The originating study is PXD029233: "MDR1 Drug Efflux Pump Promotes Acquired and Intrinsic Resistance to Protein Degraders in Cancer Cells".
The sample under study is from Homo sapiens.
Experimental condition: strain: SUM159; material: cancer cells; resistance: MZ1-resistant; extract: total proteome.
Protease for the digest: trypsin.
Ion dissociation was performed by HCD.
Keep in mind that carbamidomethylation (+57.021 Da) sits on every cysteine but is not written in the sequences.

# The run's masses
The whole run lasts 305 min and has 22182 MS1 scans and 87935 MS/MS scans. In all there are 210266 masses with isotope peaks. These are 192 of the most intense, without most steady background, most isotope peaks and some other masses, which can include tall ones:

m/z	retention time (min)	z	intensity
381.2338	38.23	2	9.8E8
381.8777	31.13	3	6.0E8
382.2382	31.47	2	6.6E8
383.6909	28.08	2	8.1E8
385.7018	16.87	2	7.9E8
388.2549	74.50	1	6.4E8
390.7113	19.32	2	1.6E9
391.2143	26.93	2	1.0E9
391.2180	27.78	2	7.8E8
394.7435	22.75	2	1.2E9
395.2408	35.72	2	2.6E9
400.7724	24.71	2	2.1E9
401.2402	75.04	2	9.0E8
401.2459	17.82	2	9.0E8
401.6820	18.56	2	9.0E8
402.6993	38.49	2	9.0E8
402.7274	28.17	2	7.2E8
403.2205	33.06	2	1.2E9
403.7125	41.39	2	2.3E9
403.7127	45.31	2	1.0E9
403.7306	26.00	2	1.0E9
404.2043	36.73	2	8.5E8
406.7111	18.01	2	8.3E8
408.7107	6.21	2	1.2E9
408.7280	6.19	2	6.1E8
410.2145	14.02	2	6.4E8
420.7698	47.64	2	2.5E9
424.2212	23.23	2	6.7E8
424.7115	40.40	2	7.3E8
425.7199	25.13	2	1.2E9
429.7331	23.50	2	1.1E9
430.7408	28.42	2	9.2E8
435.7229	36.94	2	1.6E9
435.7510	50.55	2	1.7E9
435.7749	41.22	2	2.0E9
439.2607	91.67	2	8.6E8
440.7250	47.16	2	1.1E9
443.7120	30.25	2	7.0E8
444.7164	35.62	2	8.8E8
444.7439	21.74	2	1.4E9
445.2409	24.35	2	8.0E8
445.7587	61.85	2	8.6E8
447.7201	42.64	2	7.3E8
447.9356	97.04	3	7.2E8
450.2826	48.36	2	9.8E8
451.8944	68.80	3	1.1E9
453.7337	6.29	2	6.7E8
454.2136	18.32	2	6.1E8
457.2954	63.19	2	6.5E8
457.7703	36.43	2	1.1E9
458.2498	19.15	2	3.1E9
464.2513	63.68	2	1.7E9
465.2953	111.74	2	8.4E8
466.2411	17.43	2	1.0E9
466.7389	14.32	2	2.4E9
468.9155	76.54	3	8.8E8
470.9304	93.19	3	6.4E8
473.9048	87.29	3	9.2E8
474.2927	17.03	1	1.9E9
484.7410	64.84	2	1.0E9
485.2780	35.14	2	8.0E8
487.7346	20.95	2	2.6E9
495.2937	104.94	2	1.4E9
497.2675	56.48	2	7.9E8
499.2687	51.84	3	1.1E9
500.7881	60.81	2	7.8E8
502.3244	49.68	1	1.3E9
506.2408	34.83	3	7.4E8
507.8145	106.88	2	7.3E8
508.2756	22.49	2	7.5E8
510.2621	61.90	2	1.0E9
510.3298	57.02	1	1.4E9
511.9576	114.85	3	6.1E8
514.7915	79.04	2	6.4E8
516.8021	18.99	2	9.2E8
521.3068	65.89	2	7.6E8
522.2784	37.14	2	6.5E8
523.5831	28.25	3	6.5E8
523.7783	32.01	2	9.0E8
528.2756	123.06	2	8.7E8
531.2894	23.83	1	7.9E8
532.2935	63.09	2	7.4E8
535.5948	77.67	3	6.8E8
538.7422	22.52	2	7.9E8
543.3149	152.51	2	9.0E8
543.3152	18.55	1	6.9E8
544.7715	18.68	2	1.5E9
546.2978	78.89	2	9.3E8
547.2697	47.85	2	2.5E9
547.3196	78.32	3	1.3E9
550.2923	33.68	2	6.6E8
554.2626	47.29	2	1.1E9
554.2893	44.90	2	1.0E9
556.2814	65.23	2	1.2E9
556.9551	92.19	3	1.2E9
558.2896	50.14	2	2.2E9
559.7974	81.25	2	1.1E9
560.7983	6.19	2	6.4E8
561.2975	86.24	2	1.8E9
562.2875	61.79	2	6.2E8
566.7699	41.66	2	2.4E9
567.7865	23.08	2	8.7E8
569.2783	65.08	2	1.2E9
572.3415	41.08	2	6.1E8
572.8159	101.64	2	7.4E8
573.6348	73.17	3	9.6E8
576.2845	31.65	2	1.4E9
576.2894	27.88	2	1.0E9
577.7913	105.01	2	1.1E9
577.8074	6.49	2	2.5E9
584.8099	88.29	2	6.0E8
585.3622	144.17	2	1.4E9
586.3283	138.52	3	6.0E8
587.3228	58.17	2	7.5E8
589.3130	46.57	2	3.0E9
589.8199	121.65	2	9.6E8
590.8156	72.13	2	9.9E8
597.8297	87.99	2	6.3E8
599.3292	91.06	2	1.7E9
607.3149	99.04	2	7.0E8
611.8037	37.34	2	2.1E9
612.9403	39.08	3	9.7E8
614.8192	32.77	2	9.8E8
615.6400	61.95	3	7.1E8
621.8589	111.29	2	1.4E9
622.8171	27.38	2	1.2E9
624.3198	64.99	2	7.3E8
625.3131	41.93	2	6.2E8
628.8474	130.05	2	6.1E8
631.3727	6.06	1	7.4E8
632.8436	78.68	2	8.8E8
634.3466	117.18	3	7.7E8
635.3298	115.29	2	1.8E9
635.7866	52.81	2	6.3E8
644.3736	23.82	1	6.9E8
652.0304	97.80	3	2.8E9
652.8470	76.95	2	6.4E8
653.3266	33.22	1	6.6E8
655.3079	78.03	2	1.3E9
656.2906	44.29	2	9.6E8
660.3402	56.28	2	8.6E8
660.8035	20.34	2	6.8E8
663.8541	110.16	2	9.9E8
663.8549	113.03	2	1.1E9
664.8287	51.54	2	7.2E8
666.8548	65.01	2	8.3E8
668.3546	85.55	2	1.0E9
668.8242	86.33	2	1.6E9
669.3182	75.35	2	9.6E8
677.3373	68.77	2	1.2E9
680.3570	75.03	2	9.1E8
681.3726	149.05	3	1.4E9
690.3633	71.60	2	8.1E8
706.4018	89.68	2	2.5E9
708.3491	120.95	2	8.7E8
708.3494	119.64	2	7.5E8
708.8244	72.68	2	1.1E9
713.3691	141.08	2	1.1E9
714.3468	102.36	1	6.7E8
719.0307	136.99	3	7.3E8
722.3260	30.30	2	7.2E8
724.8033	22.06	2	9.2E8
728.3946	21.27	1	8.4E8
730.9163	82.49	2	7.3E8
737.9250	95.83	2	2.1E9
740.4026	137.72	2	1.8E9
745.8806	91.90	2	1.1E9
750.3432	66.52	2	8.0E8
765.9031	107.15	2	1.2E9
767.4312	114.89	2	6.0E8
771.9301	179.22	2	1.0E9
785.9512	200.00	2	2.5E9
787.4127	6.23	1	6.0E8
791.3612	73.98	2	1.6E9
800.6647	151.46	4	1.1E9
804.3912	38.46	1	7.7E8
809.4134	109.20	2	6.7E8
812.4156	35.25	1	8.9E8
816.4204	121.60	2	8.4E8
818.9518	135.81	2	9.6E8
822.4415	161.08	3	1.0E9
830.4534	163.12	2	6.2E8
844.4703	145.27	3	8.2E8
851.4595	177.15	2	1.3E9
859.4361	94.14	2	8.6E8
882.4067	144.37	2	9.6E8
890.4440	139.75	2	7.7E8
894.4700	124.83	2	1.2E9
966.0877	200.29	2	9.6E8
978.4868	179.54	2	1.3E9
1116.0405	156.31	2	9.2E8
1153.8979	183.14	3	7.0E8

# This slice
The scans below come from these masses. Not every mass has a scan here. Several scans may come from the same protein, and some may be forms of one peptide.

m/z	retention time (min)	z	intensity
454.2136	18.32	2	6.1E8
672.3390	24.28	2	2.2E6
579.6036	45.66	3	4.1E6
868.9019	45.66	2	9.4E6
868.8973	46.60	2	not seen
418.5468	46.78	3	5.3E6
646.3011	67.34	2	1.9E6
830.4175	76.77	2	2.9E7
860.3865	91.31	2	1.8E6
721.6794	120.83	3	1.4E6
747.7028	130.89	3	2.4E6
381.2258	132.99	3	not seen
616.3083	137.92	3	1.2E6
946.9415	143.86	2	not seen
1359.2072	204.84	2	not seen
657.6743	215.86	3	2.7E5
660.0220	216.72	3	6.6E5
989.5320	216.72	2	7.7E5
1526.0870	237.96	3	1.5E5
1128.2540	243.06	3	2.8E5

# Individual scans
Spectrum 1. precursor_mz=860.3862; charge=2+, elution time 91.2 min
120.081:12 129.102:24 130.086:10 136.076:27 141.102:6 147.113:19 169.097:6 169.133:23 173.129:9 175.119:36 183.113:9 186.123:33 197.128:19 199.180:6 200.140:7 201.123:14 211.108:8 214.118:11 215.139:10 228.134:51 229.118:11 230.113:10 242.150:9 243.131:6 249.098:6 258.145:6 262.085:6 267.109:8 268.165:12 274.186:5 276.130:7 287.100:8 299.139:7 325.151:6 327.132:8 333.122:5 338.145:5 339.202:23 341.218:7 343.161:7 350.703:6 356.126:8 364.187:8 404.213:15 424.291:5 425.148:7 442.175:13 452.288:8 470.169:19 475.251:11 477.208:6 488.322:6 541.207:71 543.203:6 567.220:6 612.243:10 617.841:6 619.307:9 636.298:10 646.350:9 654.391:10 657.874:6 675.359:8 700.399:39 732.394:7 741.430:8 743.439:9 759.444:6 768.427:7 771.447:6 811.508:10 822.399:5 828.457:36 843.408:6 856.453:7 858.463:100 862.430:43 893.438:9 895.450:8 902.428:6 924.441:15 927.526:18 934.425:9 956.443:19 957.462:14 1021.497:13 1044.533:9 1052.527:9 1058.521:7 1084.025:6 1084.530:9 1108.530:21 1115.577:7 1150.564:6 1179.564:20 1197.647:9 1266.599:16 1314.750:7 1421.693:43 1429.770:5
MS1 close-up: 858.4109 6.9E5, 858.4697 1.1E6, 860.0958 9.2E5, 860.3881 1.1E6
Peak labels:
- y1 +K, 147.113
- y4 +GAE, 404.213
- y5 +A, 475.251
- y7 +SL, 675.359
- y8 +M[Oxidation], 822.399
- y9 +A, 893.438
- y11 +GA, 1021.497
- y12 +S, 1108.530
- y13 +A, 1179.564
- b3 +[Gln->pyro-Glu]-QPM[Oxidation], 356.126
- b4 +N, 470.169
- b5 +A, 541.207
- b6 +A, 612.243
- y1-H2O, 129.102
- y1-NH3, 130.086
- y2-H2O, 258.145
- y12-CH4SO, 1044.533
- b5-CH4SO, 477.208
- a4, 442.175
ID: [Gln->pyro-Glu]-QPM[Oxidation]NAASGAAM[Oxidation]SLAGAEK
Match probability: 99%
From: Amino acid transporter heavy chain SLC3A2 (SLC3A2, P08195)

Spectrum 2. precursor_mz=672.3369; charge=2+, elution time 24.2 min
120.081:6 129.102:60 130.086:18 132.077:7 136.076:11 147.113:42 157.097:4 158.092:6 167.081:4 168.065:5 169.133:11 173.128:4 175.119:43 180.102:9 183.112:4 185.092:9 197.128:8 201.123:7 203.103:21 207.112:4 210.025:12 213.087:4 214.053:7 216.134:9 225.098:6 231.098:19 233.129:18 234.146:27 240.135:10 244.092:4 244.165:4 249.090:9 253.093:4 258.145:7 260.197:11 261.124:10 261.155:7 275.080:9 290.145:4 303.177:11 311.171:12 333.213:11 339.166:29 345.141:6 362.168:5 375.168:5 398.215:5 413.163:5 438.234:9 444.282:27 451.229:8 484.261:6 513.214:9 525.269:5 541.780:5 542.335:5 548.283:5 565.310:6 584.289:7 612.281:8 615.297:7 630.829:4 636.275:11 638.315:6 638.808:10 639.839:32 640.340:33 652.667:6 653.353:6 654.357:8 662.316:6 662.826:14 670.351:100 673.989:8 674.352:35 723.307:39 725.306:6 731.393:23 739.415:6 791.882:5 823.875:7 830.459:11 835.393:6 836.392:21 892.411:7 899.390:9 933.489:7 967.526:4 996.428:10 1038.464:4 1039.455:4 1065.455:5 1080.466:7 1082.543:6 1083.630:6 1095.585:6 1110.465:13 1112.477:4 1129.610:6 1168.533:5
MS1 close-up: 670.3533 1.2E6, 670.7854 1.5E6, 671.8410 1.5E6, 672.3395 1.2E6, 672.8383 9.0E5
Peak labels:
- y1 +K, 147.113
- y2 +I, 260.197
- y4 +PS, 444.282
- y7 +GTE, 731.393
- y8 +V, 830.459
- y9 +H, 967.526
- y9(2+), 484.261
- y10 +D, 1082.543
- y10(2+), 541.780
- y11(2+) +M[Oxidation], 615.297
- b2 +LM[Oxidation], 261.124
- b4 +DH, 513.214
- b5 +V, 612.281
- b8 +GTE, 899.390
- b9 +P, 996.428
- y1-H2O, 129.102
- y1-NH3, 130.086
- b2-CH4SO, 197.128
- b5-CH4SO, 548.283
- b8-CH4SO, 835.393
- b10-H2O, 1065.455
- a2, 233.129
- a5, 584.289
- parent-CH4SO(2+), 639.839
- parent-H2O(2+), 662.826
- internal VGT-H2O, 240.135
- internal VGT, 258.145
- parent-CH4SO(2+) iso1, 640.340
ID: LM[Oxidation]DHVGTEPSIK selected as M+1
Match probability: 90%
From: Dolichyl-diphosphooligosaccharide--protein glycosyltransferase subunit 2 (RPN2, P04844)
Probable second peptide in the scan: TENCLSSCVDR (2+, m/z 670.79): y1 175.119, b2 231.098, y2 290.145, b3 345.141, y5 636.275, y6 723.307, y7 836.392, y9 1110.465

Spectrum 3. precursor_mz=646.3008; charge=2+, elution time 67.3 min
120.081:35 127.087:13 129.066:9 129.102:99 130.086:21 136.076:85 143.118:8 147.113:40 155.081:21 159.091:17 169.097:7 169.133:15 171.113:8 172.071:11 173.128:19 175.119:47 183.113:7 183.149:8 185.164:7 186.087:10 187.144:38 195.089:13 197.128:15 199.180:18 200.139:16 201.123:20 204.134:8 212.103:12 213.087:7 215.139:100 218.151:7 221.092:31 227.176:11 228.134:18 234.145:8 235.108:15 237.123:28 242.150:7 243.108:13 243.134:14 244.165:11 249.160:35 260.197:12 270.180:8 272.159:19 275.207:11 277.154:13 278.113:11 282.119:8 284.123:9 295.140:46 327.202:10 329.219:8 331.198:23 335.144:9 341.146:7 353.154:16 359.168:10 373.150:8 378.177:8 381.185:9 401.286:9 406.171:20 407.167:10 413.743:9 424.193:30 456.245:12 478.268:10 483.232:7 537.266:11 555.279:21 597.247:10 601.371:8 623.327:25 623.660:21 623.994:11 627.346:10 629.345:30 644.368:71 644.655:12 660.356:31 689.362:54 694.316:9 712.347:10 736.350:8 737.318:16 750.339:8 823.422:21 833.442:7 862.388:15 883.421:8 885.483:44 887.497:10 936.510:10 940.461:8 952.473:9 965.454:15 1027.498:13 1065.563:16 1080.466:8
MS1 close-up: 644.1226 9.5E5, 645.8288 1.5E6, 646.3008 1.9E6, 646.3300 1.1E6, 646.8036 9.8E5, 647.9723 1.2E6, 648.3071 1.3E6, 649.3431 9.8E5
Peak labels:
- y2 +PV, 215.139
- y3 +G, 272.159
- y6 +PAD, 555.279
- b2 +[Carbamyl]-HT, 282.119
- b3 +A, 353.154
- b4 +A, 424.193
- b7 +PTD, 737.318
- y2-H2O, 197.128
- y6-H2O, 537.266
- b3-H2O, 335.144
ID: [Carbamyl]-HTAAPTDPADGPV
Match probability: 40%
From: Proteolipid protein 2 (PLP2, Q04941), if the peptide is right

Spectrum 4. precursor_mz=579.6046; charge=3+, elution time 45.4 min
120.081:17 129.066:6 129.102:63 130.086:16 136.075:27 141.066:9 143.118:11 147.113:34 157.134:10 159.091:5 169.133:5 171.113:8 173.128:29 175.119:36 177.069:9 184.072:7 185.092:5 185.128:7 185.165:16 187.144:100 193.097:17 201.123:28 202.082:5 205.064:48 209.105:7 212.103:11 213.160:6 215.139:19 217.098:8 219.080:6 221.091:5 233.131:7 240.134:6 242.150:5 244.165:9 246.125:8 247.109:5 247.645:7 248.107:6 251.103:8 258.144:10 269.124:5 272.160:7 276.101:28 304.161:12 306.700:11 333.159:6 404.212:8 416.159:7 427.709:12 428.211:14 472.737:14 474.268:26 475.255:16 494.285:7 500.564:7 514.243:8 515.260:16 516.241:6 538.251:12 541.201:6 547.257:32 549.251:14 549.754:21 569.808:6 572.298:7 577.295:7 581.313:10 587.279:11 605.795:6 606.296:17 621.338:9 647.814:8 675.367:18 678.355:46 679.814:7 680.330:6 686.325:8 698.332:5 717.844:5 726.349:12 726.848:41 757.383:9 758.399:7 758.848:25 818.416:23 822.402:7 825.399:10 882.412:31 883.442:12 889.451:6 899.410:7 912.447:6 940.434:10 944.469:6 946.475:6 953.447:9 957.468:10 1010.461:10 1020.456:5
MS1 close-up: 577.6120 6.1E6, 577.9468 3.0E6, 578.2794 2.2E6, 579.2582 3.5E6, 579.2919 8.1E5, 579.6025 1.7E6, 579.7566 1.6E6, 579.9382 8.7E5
Against scan 1, the neutral mass is about 17.03 Da heavier. The peaks in common include scan 1's y1, y4, y5, y7 and y8.
Peak labels:
- y1 +K, 147.113
- y4 +GAE, 404.212
- y5 +A, 475.255
- y7 +SL, 675.367
- y8 +M[Oxidation], 822.402
- y1-H2O, 129.102
- y1-NH3, 130.086
- y2-H2O, 258.144
- y8-CH4SO, 758.399
- y10-H2O, 946.475
ID: QPM[Oxidation]NAASGAAM[Oxidation]SLAGAEK
Match probability: 90%
From: Amino acid transporter heavy chain SLC3A2 (SLC3A2, P08195)

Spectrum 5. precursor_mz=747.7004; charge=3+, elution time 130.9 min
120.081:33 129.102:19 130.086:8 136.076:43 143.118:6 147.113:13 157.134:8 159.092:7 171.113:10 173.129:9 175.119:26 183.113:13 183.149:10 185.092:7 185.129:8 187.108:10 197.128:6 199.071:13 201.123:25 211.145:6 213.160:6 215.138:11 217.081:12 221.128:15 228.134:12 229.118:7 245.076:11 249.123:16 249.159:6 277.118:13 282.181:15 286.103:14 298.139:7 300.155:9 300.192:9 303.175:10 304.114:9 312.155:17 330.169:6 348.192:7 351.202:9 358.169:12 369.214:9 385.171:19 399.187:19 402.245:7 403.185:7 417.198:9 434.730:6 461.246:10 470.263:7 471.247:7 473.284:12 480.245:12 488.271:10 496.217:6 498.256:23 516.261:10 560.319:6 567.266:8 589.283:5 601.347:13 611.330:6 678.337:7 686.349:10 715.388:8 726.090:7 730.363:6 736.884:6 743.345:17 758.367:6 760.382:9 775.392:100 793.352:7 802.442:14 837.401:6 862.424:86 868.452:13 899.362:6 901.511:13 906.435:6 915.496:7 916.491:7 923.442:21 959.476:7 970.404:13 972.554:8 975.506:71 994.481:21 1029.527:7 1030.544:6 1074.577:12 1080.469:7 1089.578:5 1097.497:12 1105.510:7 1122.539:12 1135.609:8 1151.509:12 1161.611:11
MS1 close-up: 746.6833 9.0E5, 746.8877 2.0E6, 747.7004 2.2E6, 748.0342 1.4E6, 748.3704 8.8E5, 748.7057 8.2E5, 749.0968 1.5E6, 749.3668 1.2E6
Peak labels:
- y1 +R, 175.119
- y2 +Q, 303.175
- y3 +V, 402.245
- y4 +A, 473.284
- y5 +Q, 601.347
- y9, 1089.578
- b9, 1080.469
- b10 +A, 1151.509
- y8-NH3, 959.476
- y8-NH3(2+), 480.245
- b8-H2O(2+), 496.217
- b10-H2O(2+), 567.266
- Imm-F, 120.081
ID: ERLM[Oxidation]NDFSAALNNFQAVQR selected as M+1
Match probability: 70%
From: Syntaxin-12 (STX12, Q86Y82), if the peptide is right

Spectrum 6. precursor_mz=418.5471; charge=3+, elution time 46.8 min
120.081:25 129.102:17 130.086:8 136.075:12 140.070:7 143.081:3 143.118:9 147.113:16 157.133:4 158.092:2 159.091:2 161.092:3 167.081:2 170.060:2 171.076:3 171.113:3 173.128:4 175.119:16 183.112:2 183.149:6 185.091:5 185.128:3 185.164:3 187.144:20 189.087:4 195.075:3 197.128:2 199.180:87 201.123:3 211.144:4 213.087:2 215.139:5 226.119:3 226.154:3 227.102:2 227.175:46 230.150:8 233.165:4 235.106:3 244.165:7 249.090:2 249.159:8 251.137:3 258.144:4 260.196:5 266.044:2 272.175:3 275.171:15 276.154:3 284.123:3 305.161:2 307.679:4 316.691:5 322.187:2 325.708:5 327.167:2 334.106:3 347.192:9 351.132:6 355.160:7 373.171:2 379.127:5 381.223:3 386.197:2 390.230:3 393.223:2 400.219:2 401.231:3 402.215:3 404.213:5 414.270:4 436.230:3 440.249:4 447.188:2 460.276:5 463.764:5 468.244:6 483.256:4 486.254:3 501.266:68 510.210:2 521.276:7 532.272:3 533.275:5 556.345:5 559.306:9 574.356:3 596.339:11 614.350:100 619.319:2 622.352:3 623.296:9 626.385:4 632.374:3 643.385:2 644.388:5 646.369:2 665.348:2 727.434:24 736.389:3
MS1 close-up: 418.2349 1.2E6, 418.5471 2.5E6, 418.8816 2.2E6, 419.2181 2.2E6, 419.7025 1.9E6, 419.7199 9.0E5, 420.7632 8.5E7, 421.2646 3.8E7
Peak labels:
- y1 +K, 147.113
- y2 +P, 244.165
- y5(2+) +HRI, 325.708
- y6(2+) +E, 390.230
- y7(2+) +F, 463.764
- y8(2+) +D, 521.276
- b2 +[Gln->pyro-Glu]-QT, 213.087
- y1-H2O, 129.102
- y1-NH3, 130.086
- y2-H2O, 226.154
- y6-H2O(2+), 381.223
- b2-H2O, 195.075
- a2, 185.091
- Imm-F, 120.081
ID: [Gln->pyro-Glu]-QTDFEHRIPK
Match probability: 90%
From: ATP-dependent 6-phosphofructokinase, platelet type (PFKP, Q01813) (or a close relative)

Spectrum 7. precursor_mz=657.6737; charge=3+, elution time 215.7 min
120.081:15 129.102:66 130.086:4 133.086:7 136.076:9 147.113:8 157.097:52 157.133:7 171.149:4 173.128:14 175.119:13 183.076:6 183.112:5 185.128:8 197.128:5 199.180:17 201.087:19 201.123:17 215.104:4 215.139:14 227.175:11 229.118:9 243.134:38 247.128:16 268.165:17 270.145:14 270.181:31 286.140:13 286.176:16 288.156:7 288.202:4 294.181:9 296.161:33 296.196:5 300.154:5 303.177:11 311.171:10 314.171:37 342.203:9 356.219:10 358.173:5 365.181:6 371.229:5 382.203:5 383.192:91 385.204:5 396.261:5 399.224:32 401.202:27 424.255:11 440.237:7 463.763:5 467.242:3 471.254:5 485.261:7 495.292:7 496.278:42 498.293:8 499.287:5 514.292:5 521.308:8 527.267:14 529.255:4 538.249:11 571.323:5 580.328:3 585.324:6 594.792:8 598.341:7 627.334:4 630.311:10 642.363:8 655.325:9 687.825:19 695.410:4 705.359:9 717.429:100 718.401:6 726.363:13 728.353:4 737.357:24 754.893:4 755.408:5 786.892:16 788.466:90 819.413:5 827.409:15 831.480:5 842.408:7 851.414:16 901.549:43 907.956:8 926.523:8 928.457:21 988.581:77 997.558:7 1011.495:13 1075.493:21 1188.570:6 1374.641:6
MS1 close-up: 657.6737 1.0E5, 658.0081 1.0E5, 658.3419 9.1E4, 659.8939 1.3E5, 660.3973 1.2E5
Peak labels:
- y1 +R, 175.119
- y2 +Q, 303.177
- y3 +H, 440.237
- y4 +S, 527.267
- y5 +Q, 655.325
- y6 +A, 726.363
- y7 +T, 827.409
- y8 +T, 928.457
- y9 +M[Oxidation], 1075.493
- y9(2+), 538.249
- y10 +I, 1188.570
- y10(2+), 594.792
- y11(2+) +A, 630.311
- y12 +D, 1374.641
- y12(2+), 687.825
- y13(2+) +V, 737.357
- y14(2+) +V, 786.892
- y15(2+) +E, 851.414
- y16(2+) +I, 907.956
- b1 +[Carbamyl]-I, 157.097
- b2 +I, 270.181
- b3 +E, 399.224
- b4 +V, 498.293
- y9-CH4SO, 1011.495
- y13-CH4SO(2+), 705.359
- y13-H2O(2+), 728.353
- y14-CH4SO(2+), 754.893
- y15-CH4SO(2+), 819.413
- y15-H2O(2+), 842.408
- a1, 129.102
- a3, 371.229
- internal VDA, 286.140
- internal DAI, 300.154
- internal VVD, 314.171
- internal IEV, 342.203
ID: [Carbamyl]-IIEVVDAIM[Oxidation]TTAQSHQR
Match probability: 85%
From: ATP-dependent 6-phosphofructokinase, platelet type (PFKP, Q01813)

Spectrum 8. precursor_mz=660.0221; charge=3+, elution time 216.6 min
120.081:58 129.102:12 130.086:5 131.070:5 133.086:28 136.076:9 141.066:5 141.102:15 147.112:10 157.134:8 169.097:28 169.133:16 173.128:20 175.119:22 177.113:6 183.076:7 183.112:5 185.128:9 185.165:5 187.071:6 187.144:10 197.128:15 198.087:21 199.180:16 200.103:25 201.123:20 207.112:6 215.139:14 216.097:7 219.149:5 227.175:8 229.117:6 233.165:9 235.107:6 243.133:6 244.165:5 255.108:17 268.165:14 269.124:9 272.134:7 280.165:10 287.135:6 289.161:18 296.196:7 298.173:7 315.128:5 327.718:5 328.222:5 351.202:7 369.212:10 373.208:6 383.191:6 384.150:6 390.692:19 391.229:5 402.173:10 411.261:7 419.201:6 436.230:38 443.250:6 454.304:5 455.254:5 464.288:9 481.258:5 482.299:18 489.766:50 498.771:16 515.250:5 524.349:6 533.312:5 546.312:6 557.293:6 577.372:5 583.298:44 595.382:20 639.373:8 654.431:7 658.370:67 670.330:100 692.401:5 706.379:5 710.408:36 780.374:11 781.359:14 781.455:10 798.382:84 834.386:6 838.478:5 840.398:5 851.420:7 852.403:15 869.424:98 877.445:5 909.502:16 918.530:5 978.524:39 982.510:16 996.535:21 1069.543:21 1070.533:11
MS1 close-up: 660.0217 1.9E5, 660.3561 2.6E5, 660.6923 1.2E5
Peak labels:
- y1 +R, 175.119
- y2 +N, 289.161
- y3 +F, 436.230
- y4 +F, 583.298
- y5 +S, 670.330
- y6 +Q, 798.382
- y7 +A, 869.424
- y8 +L, 982.510
- y9 +S, 1069.543
- b2 +AP, 169.097
- b3 +V, 268.165
- b4 +T, 369.212
- b5 +L, 482.299
- b6 +L, 595.382
- b7 +D, 710.408
- b9 +AQ, 909.502
- b10 +S, 996.535
- y2-NH3, 272.134
- y3-NH3, 419.201
- y6-H2O, 780.374
- y6-NH3, 781.359
- y6-H2O(2+), 390.692
- y7-H2O, 851.420
- y7-NH3, 852.403
- b4-H2O, 351.202
- b5-H2O, 464.288
- b6-H2O, 577.372
- b7-H2O, 692.401
- b10-H2O, 978.524
- a2, 141.102
- a5, 454.304
- internal LA-CO, 157.134
- internal PV-CO, 169.133
- internal VT-CO, 173.128
- internal VT-H2O, 183.112
- internal LA, 185.128
- internal DA, 187.071
- internal TL-CO, 187.144
- internal PV, 197.128
- internal QS-H2O, 198.087
- internal LL-CO, 199.180
- internal AQ, 200.103
- internal VT, 201.123
- internal SF-CO, 207.112
- internal TL, 215.139
- internal QS, 216.097
- internal LL, 227.175
- internal LD, 229.117
- internal SF, 235.107
- internal AQS-H2O, 269.124
- internal PVT-H2O, 280.165
- internal AQS, 287.135
- internal PVT, 298.173
- internal DAQ, 315.128
- internal TLL, 328.222
- internal PVTL, 411.261
- internal TLLD, 443.250
- internal PVTLLD, 639.373
- Imm-F, 120.081
ID: APVTLLDAQSLAQSFFNR
Match probability: 98%
From: Protein phosphatase 1F (PPM1F, P49593)

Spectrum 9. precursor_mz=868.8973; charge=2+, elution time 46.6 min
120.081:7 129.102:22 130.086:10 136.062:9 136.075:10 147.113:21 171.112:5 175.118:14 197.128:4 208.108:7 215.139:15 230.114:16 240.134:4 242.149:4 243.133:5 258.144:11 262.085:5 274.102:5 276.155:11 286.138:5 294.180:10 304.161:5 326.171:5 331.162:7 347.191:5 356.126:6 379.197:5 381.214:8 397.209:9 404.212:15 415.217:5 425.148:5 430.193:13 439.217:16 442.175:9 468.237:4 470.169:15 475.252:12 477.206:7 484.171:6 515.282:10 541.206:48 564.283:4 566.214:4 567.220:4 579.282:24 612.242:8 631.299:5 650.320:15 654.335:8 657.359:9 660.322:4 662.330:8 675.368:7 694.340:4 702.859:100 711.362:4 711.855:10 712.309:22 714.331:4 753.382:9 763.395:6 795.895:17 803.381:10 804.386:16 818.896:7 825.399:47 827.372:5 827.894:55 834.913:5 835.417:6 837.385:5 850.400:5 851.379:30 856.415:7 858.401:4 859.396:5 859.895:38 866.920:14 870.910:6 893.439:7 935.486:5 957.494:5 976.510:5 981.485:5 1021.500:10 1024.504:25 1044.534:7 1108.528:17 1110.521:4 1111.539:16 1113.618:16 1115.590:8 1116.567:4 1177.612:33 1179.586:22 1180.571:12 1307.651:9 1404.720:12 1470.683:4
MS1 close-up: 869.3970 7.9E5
Same neutral mass as scan 4, at another charge. The peaks in common include scan 4's y1, y4, y5 and y7.
Peak labels:
- y1 +K, 147.113
- y2 +E, 276.155
- y3 +A, 347.191
- y4 +G, 404.212
- y5 +A, 475.252
- y7 +SL, 675.368
- y9 +AM[Oxidation], 893.439
- y11 +GA, 1021.500
- y12 +S, 1108.528
- y1-H2O, 129.102
- y1-NH3, 130.086
- y2-H2O, 258.144
- y7-H2O, 657.359
- y8-H2O, 804.386
- y11-CH4SO, 957.494
- y12-CH4SO, 1044.534
- b2-H2O, 208.108
- b3-NH3, 356.126
- b4-NH3, 470.169
- b5-NH3, 541.206
- b6-NH3, 612.242
- parent-H2O(2+), 859.895
- internal LAG, 242.149
ID: QPM[Oxidation]NAASGAAM[Oxidation]SLAGAEK
Match probability: 90%
From: Amino acid transporter heavy chain SLC3A2 (SLC3A2, P08195)
Probable second peptide in the scan: TQTPPVSPAPQPTEER (2+, m/z 867.94): y1 175.118, b2 230.114, y2 304.161, b3 331.162, b7 711.362, y7 856.415, b10 976.510, y9 1024.504, y10 1111.539, y12 1307.651

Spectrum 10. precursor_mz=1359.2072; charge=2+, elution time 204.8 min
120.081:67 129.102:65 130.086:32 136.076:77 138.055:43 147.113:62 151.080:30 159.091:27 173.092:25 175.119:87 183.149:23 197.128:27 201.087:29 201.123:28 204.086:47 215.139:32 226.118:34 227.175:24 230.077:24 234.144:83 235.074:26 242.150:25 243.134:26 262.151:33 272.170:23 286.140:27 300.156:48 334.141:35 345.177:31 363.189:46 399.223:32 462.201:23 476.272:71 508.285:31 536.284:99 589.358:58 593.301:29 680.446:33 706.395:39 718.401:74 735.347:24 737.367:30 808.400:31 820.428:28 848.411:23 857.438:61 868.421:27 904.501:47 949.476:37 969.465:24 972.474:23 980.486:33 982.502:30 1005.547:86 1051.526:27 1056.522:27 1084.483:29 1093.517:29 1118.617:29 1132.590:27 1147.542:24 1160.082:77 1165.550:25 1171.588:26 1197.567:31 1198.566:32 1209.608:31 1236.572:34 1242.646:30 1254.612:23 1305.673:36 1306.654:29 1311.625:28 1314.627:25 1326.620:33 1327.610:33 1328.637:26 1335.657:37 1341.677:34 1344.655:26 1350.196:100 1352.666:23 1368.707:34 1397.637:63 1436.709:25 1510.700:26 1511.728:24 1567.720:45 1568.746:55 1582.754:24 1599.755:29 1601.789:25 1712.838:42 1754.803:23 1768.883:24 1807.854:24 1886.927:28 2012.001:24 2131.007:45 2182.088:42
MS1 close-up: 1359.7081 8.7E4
Peak labels:
- y1 +K, 147.113
- y2 +S, 234.144
- y3 +E, 363.189
- y4 +L, 476.272
- y5 +L, 589.358
- y6 +E, 718.401
- y8 +SV, 904.501
- y9 +T, 1005.547
- y10 +I, 1118.617
- y18, 2012.001
- y20 +GL, 2182.088
- y21(2+) +H, 1160.082
- y22(2+) +V, 1209.608
- b2 +EA, 201.087
- b3 +V, 300.156
- b4 +V, 399.223
- b5 +H, 536.284
- b6 +G, 593.301
- b7 +L, 706.395
- b8 +N, 820.428
- b9 +E, 949.476
- b11 +SE, 1165.550
- b12 +A, 1236.572
- b15 +SYL, 1599.755
- b16 +I, 1712.838
- b23(2+), 1242.646
- y1-H2O, 129.102
- y1-NH3, 130.086
- y3-H2O, 345.177
- b11-H2O, 1147.542
- b15-NH3, 1582.754
- b16-NH3(2+), 848.411
- b20-NH3(2+), 1056.522
- a2, 173.092
- a5, 508.285
- parent-H2O(2+), 1350.196
- internal IT-H2O, 197.128
- internal IT, 215.139
- internal LI, 227.175
- internal EL, 243.134
- Imm-Y, 136.076
ID: EAVVHGLNESEASYLITSVELLESK
Match probability: 98%
From: Long-chain-fatty-acid--CoA ligase 4 (ACSL4, O60488)

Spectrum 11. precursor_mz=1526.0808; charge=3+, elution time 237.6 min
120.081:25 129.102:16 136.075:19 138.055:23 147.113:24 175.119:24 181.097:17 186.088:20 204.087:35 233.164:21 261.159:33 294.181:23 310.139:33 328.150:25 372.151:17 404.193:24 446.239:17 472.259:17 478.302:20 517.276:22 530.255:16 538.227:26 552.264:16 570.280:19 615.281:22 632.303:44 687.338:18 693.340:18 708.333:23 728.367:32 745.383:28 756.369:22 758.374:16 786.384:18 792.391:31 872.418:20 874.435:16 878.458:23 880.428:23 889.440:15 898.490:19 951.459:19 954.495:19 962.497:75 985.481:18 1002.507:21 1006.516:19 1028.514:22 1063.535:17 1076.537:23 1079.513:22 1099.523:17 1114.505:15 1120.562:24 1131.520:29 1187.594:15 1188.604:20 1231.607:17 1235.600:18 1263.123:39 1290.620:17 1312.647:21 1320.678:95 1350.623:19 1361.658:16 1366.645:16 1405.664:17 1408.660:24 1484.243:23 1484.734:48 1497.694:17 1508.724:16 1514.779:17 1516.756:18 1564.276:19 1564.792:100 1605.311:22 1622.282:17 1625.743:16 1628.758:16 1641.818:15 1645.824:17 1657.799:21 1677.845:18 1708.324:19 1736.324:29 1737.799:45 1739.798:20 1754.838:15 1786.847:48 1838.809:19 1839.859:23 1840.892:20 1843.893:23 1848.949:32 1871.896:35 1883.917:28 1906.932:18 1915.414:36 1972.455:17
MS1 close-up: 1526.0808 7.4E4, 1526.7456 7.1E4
Peak labels:
- y1 +K, 147.113
- y2 +F, 294.181
- y7, 878.458
- y18(2+), 1028.514
- y20(2+) +GD, 1114.505
- y24(2+), 1366.645
- b12, 1484.734
- b30(2+), 1754.838
- y1-H2O, 129.102
- y8-NH3, 962.497
- y11-H2O(2+), 632.303
- b32-H2O(2+), 1839.859
- Imm-F, 120.081
- Imm-Y, 136.075
ID: EILMHTKEM[Oxidation]VQKMNLEVIYGDTDSIMINTNSTNLEEVFK selected as M+2
Match probability: 25%
Alternatives: EILM[Oxidation]HTKEMVQKMNLEVIYGDTDSIMINTNSTNLEEVFK selected as M+2 (prob. 5%); EILMHTKEMVQKM[Oxidation]NLEVIYGDTDSIMINTNSTNLEEVFK selected as M+2 (prob. 5%)
From: DNA polymerase alpha catalytic subunit (POLA1, P09884), if the peptide is right

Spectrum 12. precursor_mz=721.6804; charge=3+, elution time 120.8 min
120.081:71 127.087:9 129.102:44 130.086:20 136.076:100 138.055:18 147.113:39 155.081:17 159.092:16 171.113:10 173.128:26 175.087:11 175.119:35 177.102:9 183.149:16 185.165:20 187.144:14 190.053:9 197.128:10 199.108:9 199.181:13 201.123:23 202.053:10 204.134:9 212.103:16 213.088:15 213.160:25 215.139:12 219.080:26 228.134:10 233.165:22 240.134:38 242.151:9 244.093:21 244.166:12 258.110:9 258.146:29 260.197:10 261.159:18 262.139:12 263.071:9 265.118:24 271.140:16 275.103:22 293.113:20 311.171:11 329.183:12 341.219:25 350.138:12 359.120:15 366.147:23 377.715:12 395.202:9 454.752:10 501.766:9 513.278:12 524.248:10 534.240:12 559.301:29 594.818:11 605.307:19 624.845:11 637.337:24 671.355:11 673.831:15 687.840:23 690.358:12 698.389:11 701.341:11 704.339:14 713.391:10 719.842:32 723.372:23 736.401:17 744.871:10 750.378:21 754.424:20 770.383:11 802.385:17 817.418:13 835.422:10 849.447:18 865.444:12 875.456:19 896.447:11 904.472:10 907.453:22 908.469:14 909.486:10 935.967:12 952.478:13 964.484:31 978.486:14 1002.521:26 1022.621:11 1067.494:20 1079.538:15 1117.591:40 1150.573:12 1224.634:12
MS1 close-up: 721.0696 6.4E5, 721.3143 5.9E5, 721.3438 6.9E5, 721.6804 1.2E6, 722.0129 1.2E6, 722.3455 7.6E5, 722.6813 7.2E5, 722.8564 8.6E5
Peak labels:
- y1 +R, 175.119
- y6(2+), 329.183
- y7 +P, 754.424
- y7(2+), 377.715
- y9(2+) +PG, 454.752
- y12(2+) +YRN, 671.355
- y13(2+) +M[Oxidation], 744.871
- y14(2+) +D, 802.385
- y16(2+) +PL, 907.453
- y16(3+), 605.307
- y17(2+) +G, 935.967
- b2 +[Acetyl]-SY, 293.113
- b3 +G, 350.138
- y7-H2O, 736.401
- y14-CH4SO(2+), 770.383
- y16-CH4SO(2+), 875.456
- b2-H2O, 275.103
- a2, 265.118
- Imm-Y, 136.076
ID: [Acetyl]-SYGPLDM[Oxidation]YRNPGPSGPQLR
Match probability: 99%
From: Syntaxin-12 (STX12, Q86Y82)

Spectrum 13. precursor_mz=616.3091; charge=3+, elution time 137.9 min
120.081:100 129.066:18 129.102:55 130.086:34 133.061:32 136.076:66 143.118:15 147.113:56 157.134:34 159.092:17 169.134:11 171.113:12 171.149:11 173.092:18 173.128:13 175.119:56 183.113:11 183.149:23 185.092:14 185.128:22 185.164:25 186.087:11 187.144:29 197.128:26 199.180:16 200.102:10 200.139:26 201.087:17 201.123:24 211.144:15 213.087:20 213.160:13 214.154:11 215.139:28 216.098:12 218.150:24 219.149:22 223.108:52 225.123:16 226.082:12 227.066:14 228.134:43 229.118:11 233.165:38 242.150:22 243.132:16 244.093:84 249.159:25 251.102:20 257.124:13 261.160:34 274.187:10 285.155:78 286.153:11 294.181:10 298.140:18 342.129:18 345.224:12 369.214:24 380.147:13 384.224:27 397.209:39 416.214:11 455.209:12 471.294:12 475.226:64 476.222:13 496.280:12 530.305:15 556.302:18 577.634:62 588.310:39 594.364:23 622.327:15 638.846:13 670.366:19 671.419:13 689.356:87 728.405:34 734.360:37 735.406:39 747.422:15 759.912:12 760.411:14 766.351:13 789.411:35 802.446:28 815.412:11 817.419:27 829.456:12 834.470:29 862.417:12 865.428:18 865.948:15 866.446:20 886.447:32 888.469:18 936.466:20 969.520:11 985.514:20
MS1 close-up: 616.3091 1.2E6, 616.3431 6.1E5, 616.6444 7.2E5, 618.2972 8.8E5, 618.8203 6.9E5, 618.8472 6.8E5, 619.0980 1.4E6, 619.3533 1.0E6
Peak labels:
- y1 +R, 175.119
- y2 +V, 274.187
- y3 +A, 345.224
- y5 +NA, 530.305
- y7 +GM[Oxidation], 734.360
- y8 +Q, 862.417
- b2 +[Carbamyl]-AI, 228.134
- b3 +G, 285.155
- b4 +V, 384.224
- y7-CH4SO, 670.366
- a2, 200.139
ID: [Carbamyl]-AIGVLTSGGDAQGM[Oxidation]NAAVR
Match probability: 40%
From: ATP-dependent 6-phosphofructokinase, platelet type (PFKP, Q01813) (or a close relative), if the peptide is right

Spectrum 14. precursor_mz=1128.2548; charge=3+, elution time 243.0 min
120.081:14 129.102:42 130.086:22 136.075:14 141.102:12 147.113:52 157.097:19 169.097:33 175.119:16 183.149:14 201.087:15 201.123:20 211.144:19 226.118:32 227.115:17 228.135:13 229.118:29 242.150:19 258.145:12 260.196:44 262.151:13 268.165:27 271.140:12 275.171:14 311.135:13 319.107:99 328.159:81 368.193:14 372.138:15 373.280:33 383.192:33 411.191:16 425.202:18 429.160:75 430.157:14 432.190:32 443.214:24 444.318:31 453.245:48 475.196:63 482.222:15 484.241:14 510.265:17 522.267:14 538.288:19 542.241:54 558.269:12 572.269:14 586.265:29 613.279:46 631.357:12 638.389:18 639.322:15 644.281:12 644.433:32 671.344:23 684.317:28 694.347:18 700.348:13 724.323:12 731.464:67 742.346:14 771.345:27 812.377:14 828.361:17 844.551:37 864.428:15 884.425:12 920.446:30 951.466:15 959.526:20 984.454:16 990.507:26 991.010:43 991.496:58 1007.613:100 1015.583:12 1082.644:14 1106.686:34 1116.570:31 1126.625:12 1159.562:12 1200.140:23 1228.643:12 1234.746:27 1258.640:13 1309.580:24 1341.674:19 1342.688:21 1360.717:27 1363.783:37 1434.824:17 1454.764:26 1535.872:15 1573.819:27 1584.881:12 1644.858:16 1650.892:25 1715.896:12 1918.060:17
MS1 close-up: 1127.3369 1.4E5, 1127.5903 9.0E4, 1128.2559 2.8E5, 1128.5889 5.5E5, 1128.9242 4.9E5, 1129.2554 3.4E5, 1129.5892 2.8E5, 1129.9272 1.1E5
Peak labels:
- y1 +K, 147.113
- y2 +L, 260.196
- y3 +L, 373.280
- y4 +A, 444.318
- y6 +SL, 644.433
- y7 +S, 731.464
- y8 +I, 844.551
- y9 +Y, 1007.613
- y10 +V, 1106.686
- y11 +Q, 1234.746
- y12 +E, 1363.783
- y13 +A, 1434.824
- y14 +T, 1535.872
- y15 +D, 1650.892
- y18 +PAV, 1918.060
- y18(2+), 959.526
- y23(2+), 1200.140
- y24(2+) +G, 1228.643
- y29(2+), 1454.764
- b1 +[Carbamyl]-L, 157.097
- b3 +GG, 271.140
- b4 +G, 328.159
- b5 +M[Oxidation], 475.196
- b8 +PGL, 742.346
- b11 +GQG, 984.454
- y1-NH3, 130.086
- a1, 129.102
- internal GLG, 228.135
- internal PGL, 268.165
- internal GGGM[Oxidation], 319.107
- internal PAVD, 383.192
- internal PGLGQ, 453.245
- internal PPTDA, 482.222
- internal PAVDT, 484.241
- internal PGLGQG, 510.265
- Imm-Y, 136.075
ID: [Carbamyl]-LGGGM[Oxidation]PGLGQGPPTDAPAVDTAEQVYISSLALLK
Match probability: 85%
From: 26S proteasome non-ATPase regulatory subunit 14 (PSMD14, O00487)

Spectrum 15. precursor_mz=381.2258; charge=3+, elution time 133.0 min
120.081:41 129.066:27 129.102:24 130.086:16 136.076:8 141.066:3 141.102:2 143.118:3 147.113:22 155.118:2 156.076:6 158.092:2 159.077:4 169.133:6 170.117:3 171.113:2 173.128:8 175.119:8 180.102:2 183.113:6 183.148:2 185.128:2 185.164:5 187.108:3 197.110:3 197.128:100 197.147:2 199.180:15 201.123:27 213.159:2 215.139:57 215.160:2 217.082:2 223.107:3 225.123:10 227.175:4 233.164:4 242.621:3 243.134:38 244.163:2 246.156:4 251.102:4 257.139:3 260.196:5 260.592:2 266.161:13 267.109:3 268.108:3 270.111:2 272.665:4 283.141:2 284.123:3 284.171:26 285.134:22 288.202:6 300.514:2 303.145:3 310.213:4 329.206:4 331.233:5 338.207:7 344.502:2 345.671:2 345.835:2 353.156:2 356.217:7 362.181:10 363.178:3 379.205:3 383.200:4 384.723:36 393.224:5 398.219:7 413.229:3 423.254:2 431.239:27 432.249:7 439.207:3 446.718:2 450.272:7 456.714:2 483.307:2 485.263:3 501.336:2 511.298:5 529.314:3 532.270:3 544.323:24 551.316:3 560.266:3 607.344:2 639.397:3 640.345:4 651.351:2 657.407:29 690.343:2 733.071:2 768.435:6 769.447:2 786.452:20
Peak labels:
- y1 +K, 147.113
- y2 +H, 284.171
- y3 +F, 431.239
- y4 +L, 544.323
- y4(2+), 272.665
- y5 +L, 657.407
- y5(2+), 329.206
- y6 +E, 786.452
- y7(2+) +I, 450.272
- y7(3+), 300.514
- b2 +EI, 243.134
- b3 +I, 356.217
- b4 +E, 485.263
- y1-H2O, 129.102
- y1-NH3, 130.086
- y2-H2O, 266.161
- y3-H2O, 413.229
- y6-H2O, 768.435
- y6-H2O(2+), 384.723
- b2-H2O, 225.123
- b3-H2O, 338.207
- a2, 215.139
- internal II-CO, 199.180
- internal II, 227.175
- internal FH-CO, 257.139
- internal FH, 285.134
- internal LFH, 398.219
- internal LLFH, 511.298
- Imm-F, 120.081
ID: EIIELLFHK
Match probability: 99%
From: Guanine nucleotide exchange factor VAV2 (VAV2, P52735)

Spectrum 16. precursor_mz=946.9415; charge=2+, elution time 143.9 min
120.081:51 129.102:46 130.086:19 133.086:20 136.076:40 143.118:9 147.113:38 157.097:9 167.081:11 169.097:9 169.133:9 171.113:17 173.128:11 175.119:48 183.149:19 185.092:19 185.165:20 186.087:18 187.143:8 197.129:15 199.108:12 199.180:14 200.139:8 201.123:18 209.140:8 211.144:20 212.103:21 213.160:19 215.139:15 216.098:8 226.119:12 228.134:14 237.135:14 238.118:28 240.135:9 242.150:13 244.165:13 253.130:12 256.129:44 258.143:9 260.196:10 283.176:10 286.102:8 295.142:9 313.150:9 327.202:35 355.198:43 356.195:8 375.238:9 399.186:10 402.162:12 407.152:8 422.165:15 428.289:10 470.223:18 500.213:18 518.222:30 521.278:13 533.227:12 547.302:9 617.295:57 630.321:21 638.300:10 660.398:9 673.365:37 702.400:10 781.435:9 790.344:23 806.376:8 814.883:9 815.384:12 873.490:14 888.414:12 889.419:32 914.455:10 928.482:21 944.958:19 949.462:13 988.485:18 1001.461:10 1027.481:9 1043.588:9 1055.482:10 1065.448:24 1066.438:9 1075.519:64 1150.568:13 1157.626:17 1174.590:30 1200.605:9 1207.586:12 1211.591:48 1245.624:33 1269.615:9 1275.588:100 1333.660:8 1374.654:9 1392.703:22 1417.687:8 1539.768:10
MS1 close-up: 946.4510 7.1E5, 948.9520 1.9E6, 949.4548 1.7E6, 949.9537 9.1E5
Peak labels:
- y1 +R, 175.119
- y3 +SL, 375.238
- y9, 1065.448
- y9(2+), 533.227
- y11 +PL, 1275.588
- y11(2+), 638.300
- y12 +V, 1374.654
- y15(2+) +PSA, 815.384
- b5, 518.222
- b6 +V, 617.295
- y11-CH4SO, 1211.591
- y15-H2O(2+), 806.376
- b5-H2O, 500.213
- internal PSA-H2O, 238.118
- internal SAV-H2O, 240.135
- internal PSA, 256.129
- internal SAV, 258.143
- internal PSAV, 355.198
- Imm-F, 120.081
ID: FDPSAVPLPDTDM[Oxidation]DSLR selected as M+1
Match probability: 70%
From: tRNA (cytosine(72)-C(5))-methyltransferase NSUN6 (NSUN6, Q8TEA1), if the peptide is right

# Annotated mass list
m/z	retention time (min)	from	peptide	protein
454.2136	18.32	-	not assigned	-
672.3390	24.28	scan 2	LM[Oxidation]DHVGTEPSIK selected as M+1	RPN2
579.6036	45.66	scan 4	QPM[Oxidation]NAASGAAM[Oxidation]SLAGAEK	SLC3A2
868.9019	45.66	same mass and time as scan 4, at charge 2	QPM[Oxidation]NAASGAAM[Oxidation]SLAGAEK	SLC3A2
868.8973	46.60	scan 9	QPM[Oxidation]NAASGAAM[Oxidation]SLAGAEK	SLC3A2
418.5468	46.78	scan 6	[Gln->pyro-Glu]-QTDFEHRIPK	PFKP (or a close relative)
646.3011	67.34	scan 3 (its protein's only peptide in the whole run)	[Carbamyl]-HTAAPTDPADGPV (only a guess)	PLP2, if the peptide is right (rests on one peptide)
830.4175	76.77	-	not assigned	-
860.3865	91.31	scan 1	[Gln->pyro-Glu]-QPM[Oxidation]NAASGAAM[Oxidation]SLAGAEK	SLC3A2
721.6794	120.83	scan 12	[Acetyl]-SYGPLDM[Oxidation]YRNPGPSGPQLR	STX12
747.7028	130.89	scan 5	ERLM[Oxidation]NDFSAALNNFQAVQR selected as M+1 (uncertain)	STX12, if the peptide is right
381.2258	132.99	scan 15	EIIELLFHK	VAV2
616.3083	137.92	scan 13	[Carbamyl]-AIGVLTSGGDAQGM[Oxidation]NAAVR (only a guess)	PFKP (or a close relative), if the peptide is right
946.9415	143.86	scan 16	FDPSAVPLPDTDM[Oxidation]DSLR selected as M+1 (uncertain)	NSUN6, if the peptide is right
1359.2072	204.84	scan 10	EAVVHGLNESEASYLITSVELLESK	ACSL4
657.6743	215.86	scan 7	[Carbamyl]-IIEVVDAIM[Oxidation]TTAQSHQR	PFKP
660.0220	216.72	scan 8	APVTLLDAQSLAQSFFNR	PPM1F
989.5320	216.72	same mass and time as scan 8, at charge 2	APVTLLDAQSLAQSFFNR	PPM1F
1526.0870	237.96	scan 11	EILMHTKEM[Oxidation]VQKMNLEVIYGDTDSIMINTNSTNLEEVFK selected as M+2 (only a guess)	POLA1, if the peptide is right
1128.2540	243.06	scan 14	[Carbamyl]-LGGGM[Oxidation]PGLGQGPPTDAPAVDTAEQVYISSLALLK	PSMD14

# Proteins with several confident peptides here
- Scans 6 and 7: 2 peptides of ATP-dependent 6-phosphofructokinase, platelet type (PFKP, Q01813). These scans cover residues 194-210 and 738-747 of its 784 residues. 1 of the peptides could also come from a close relative. Scan 13 may belong here too.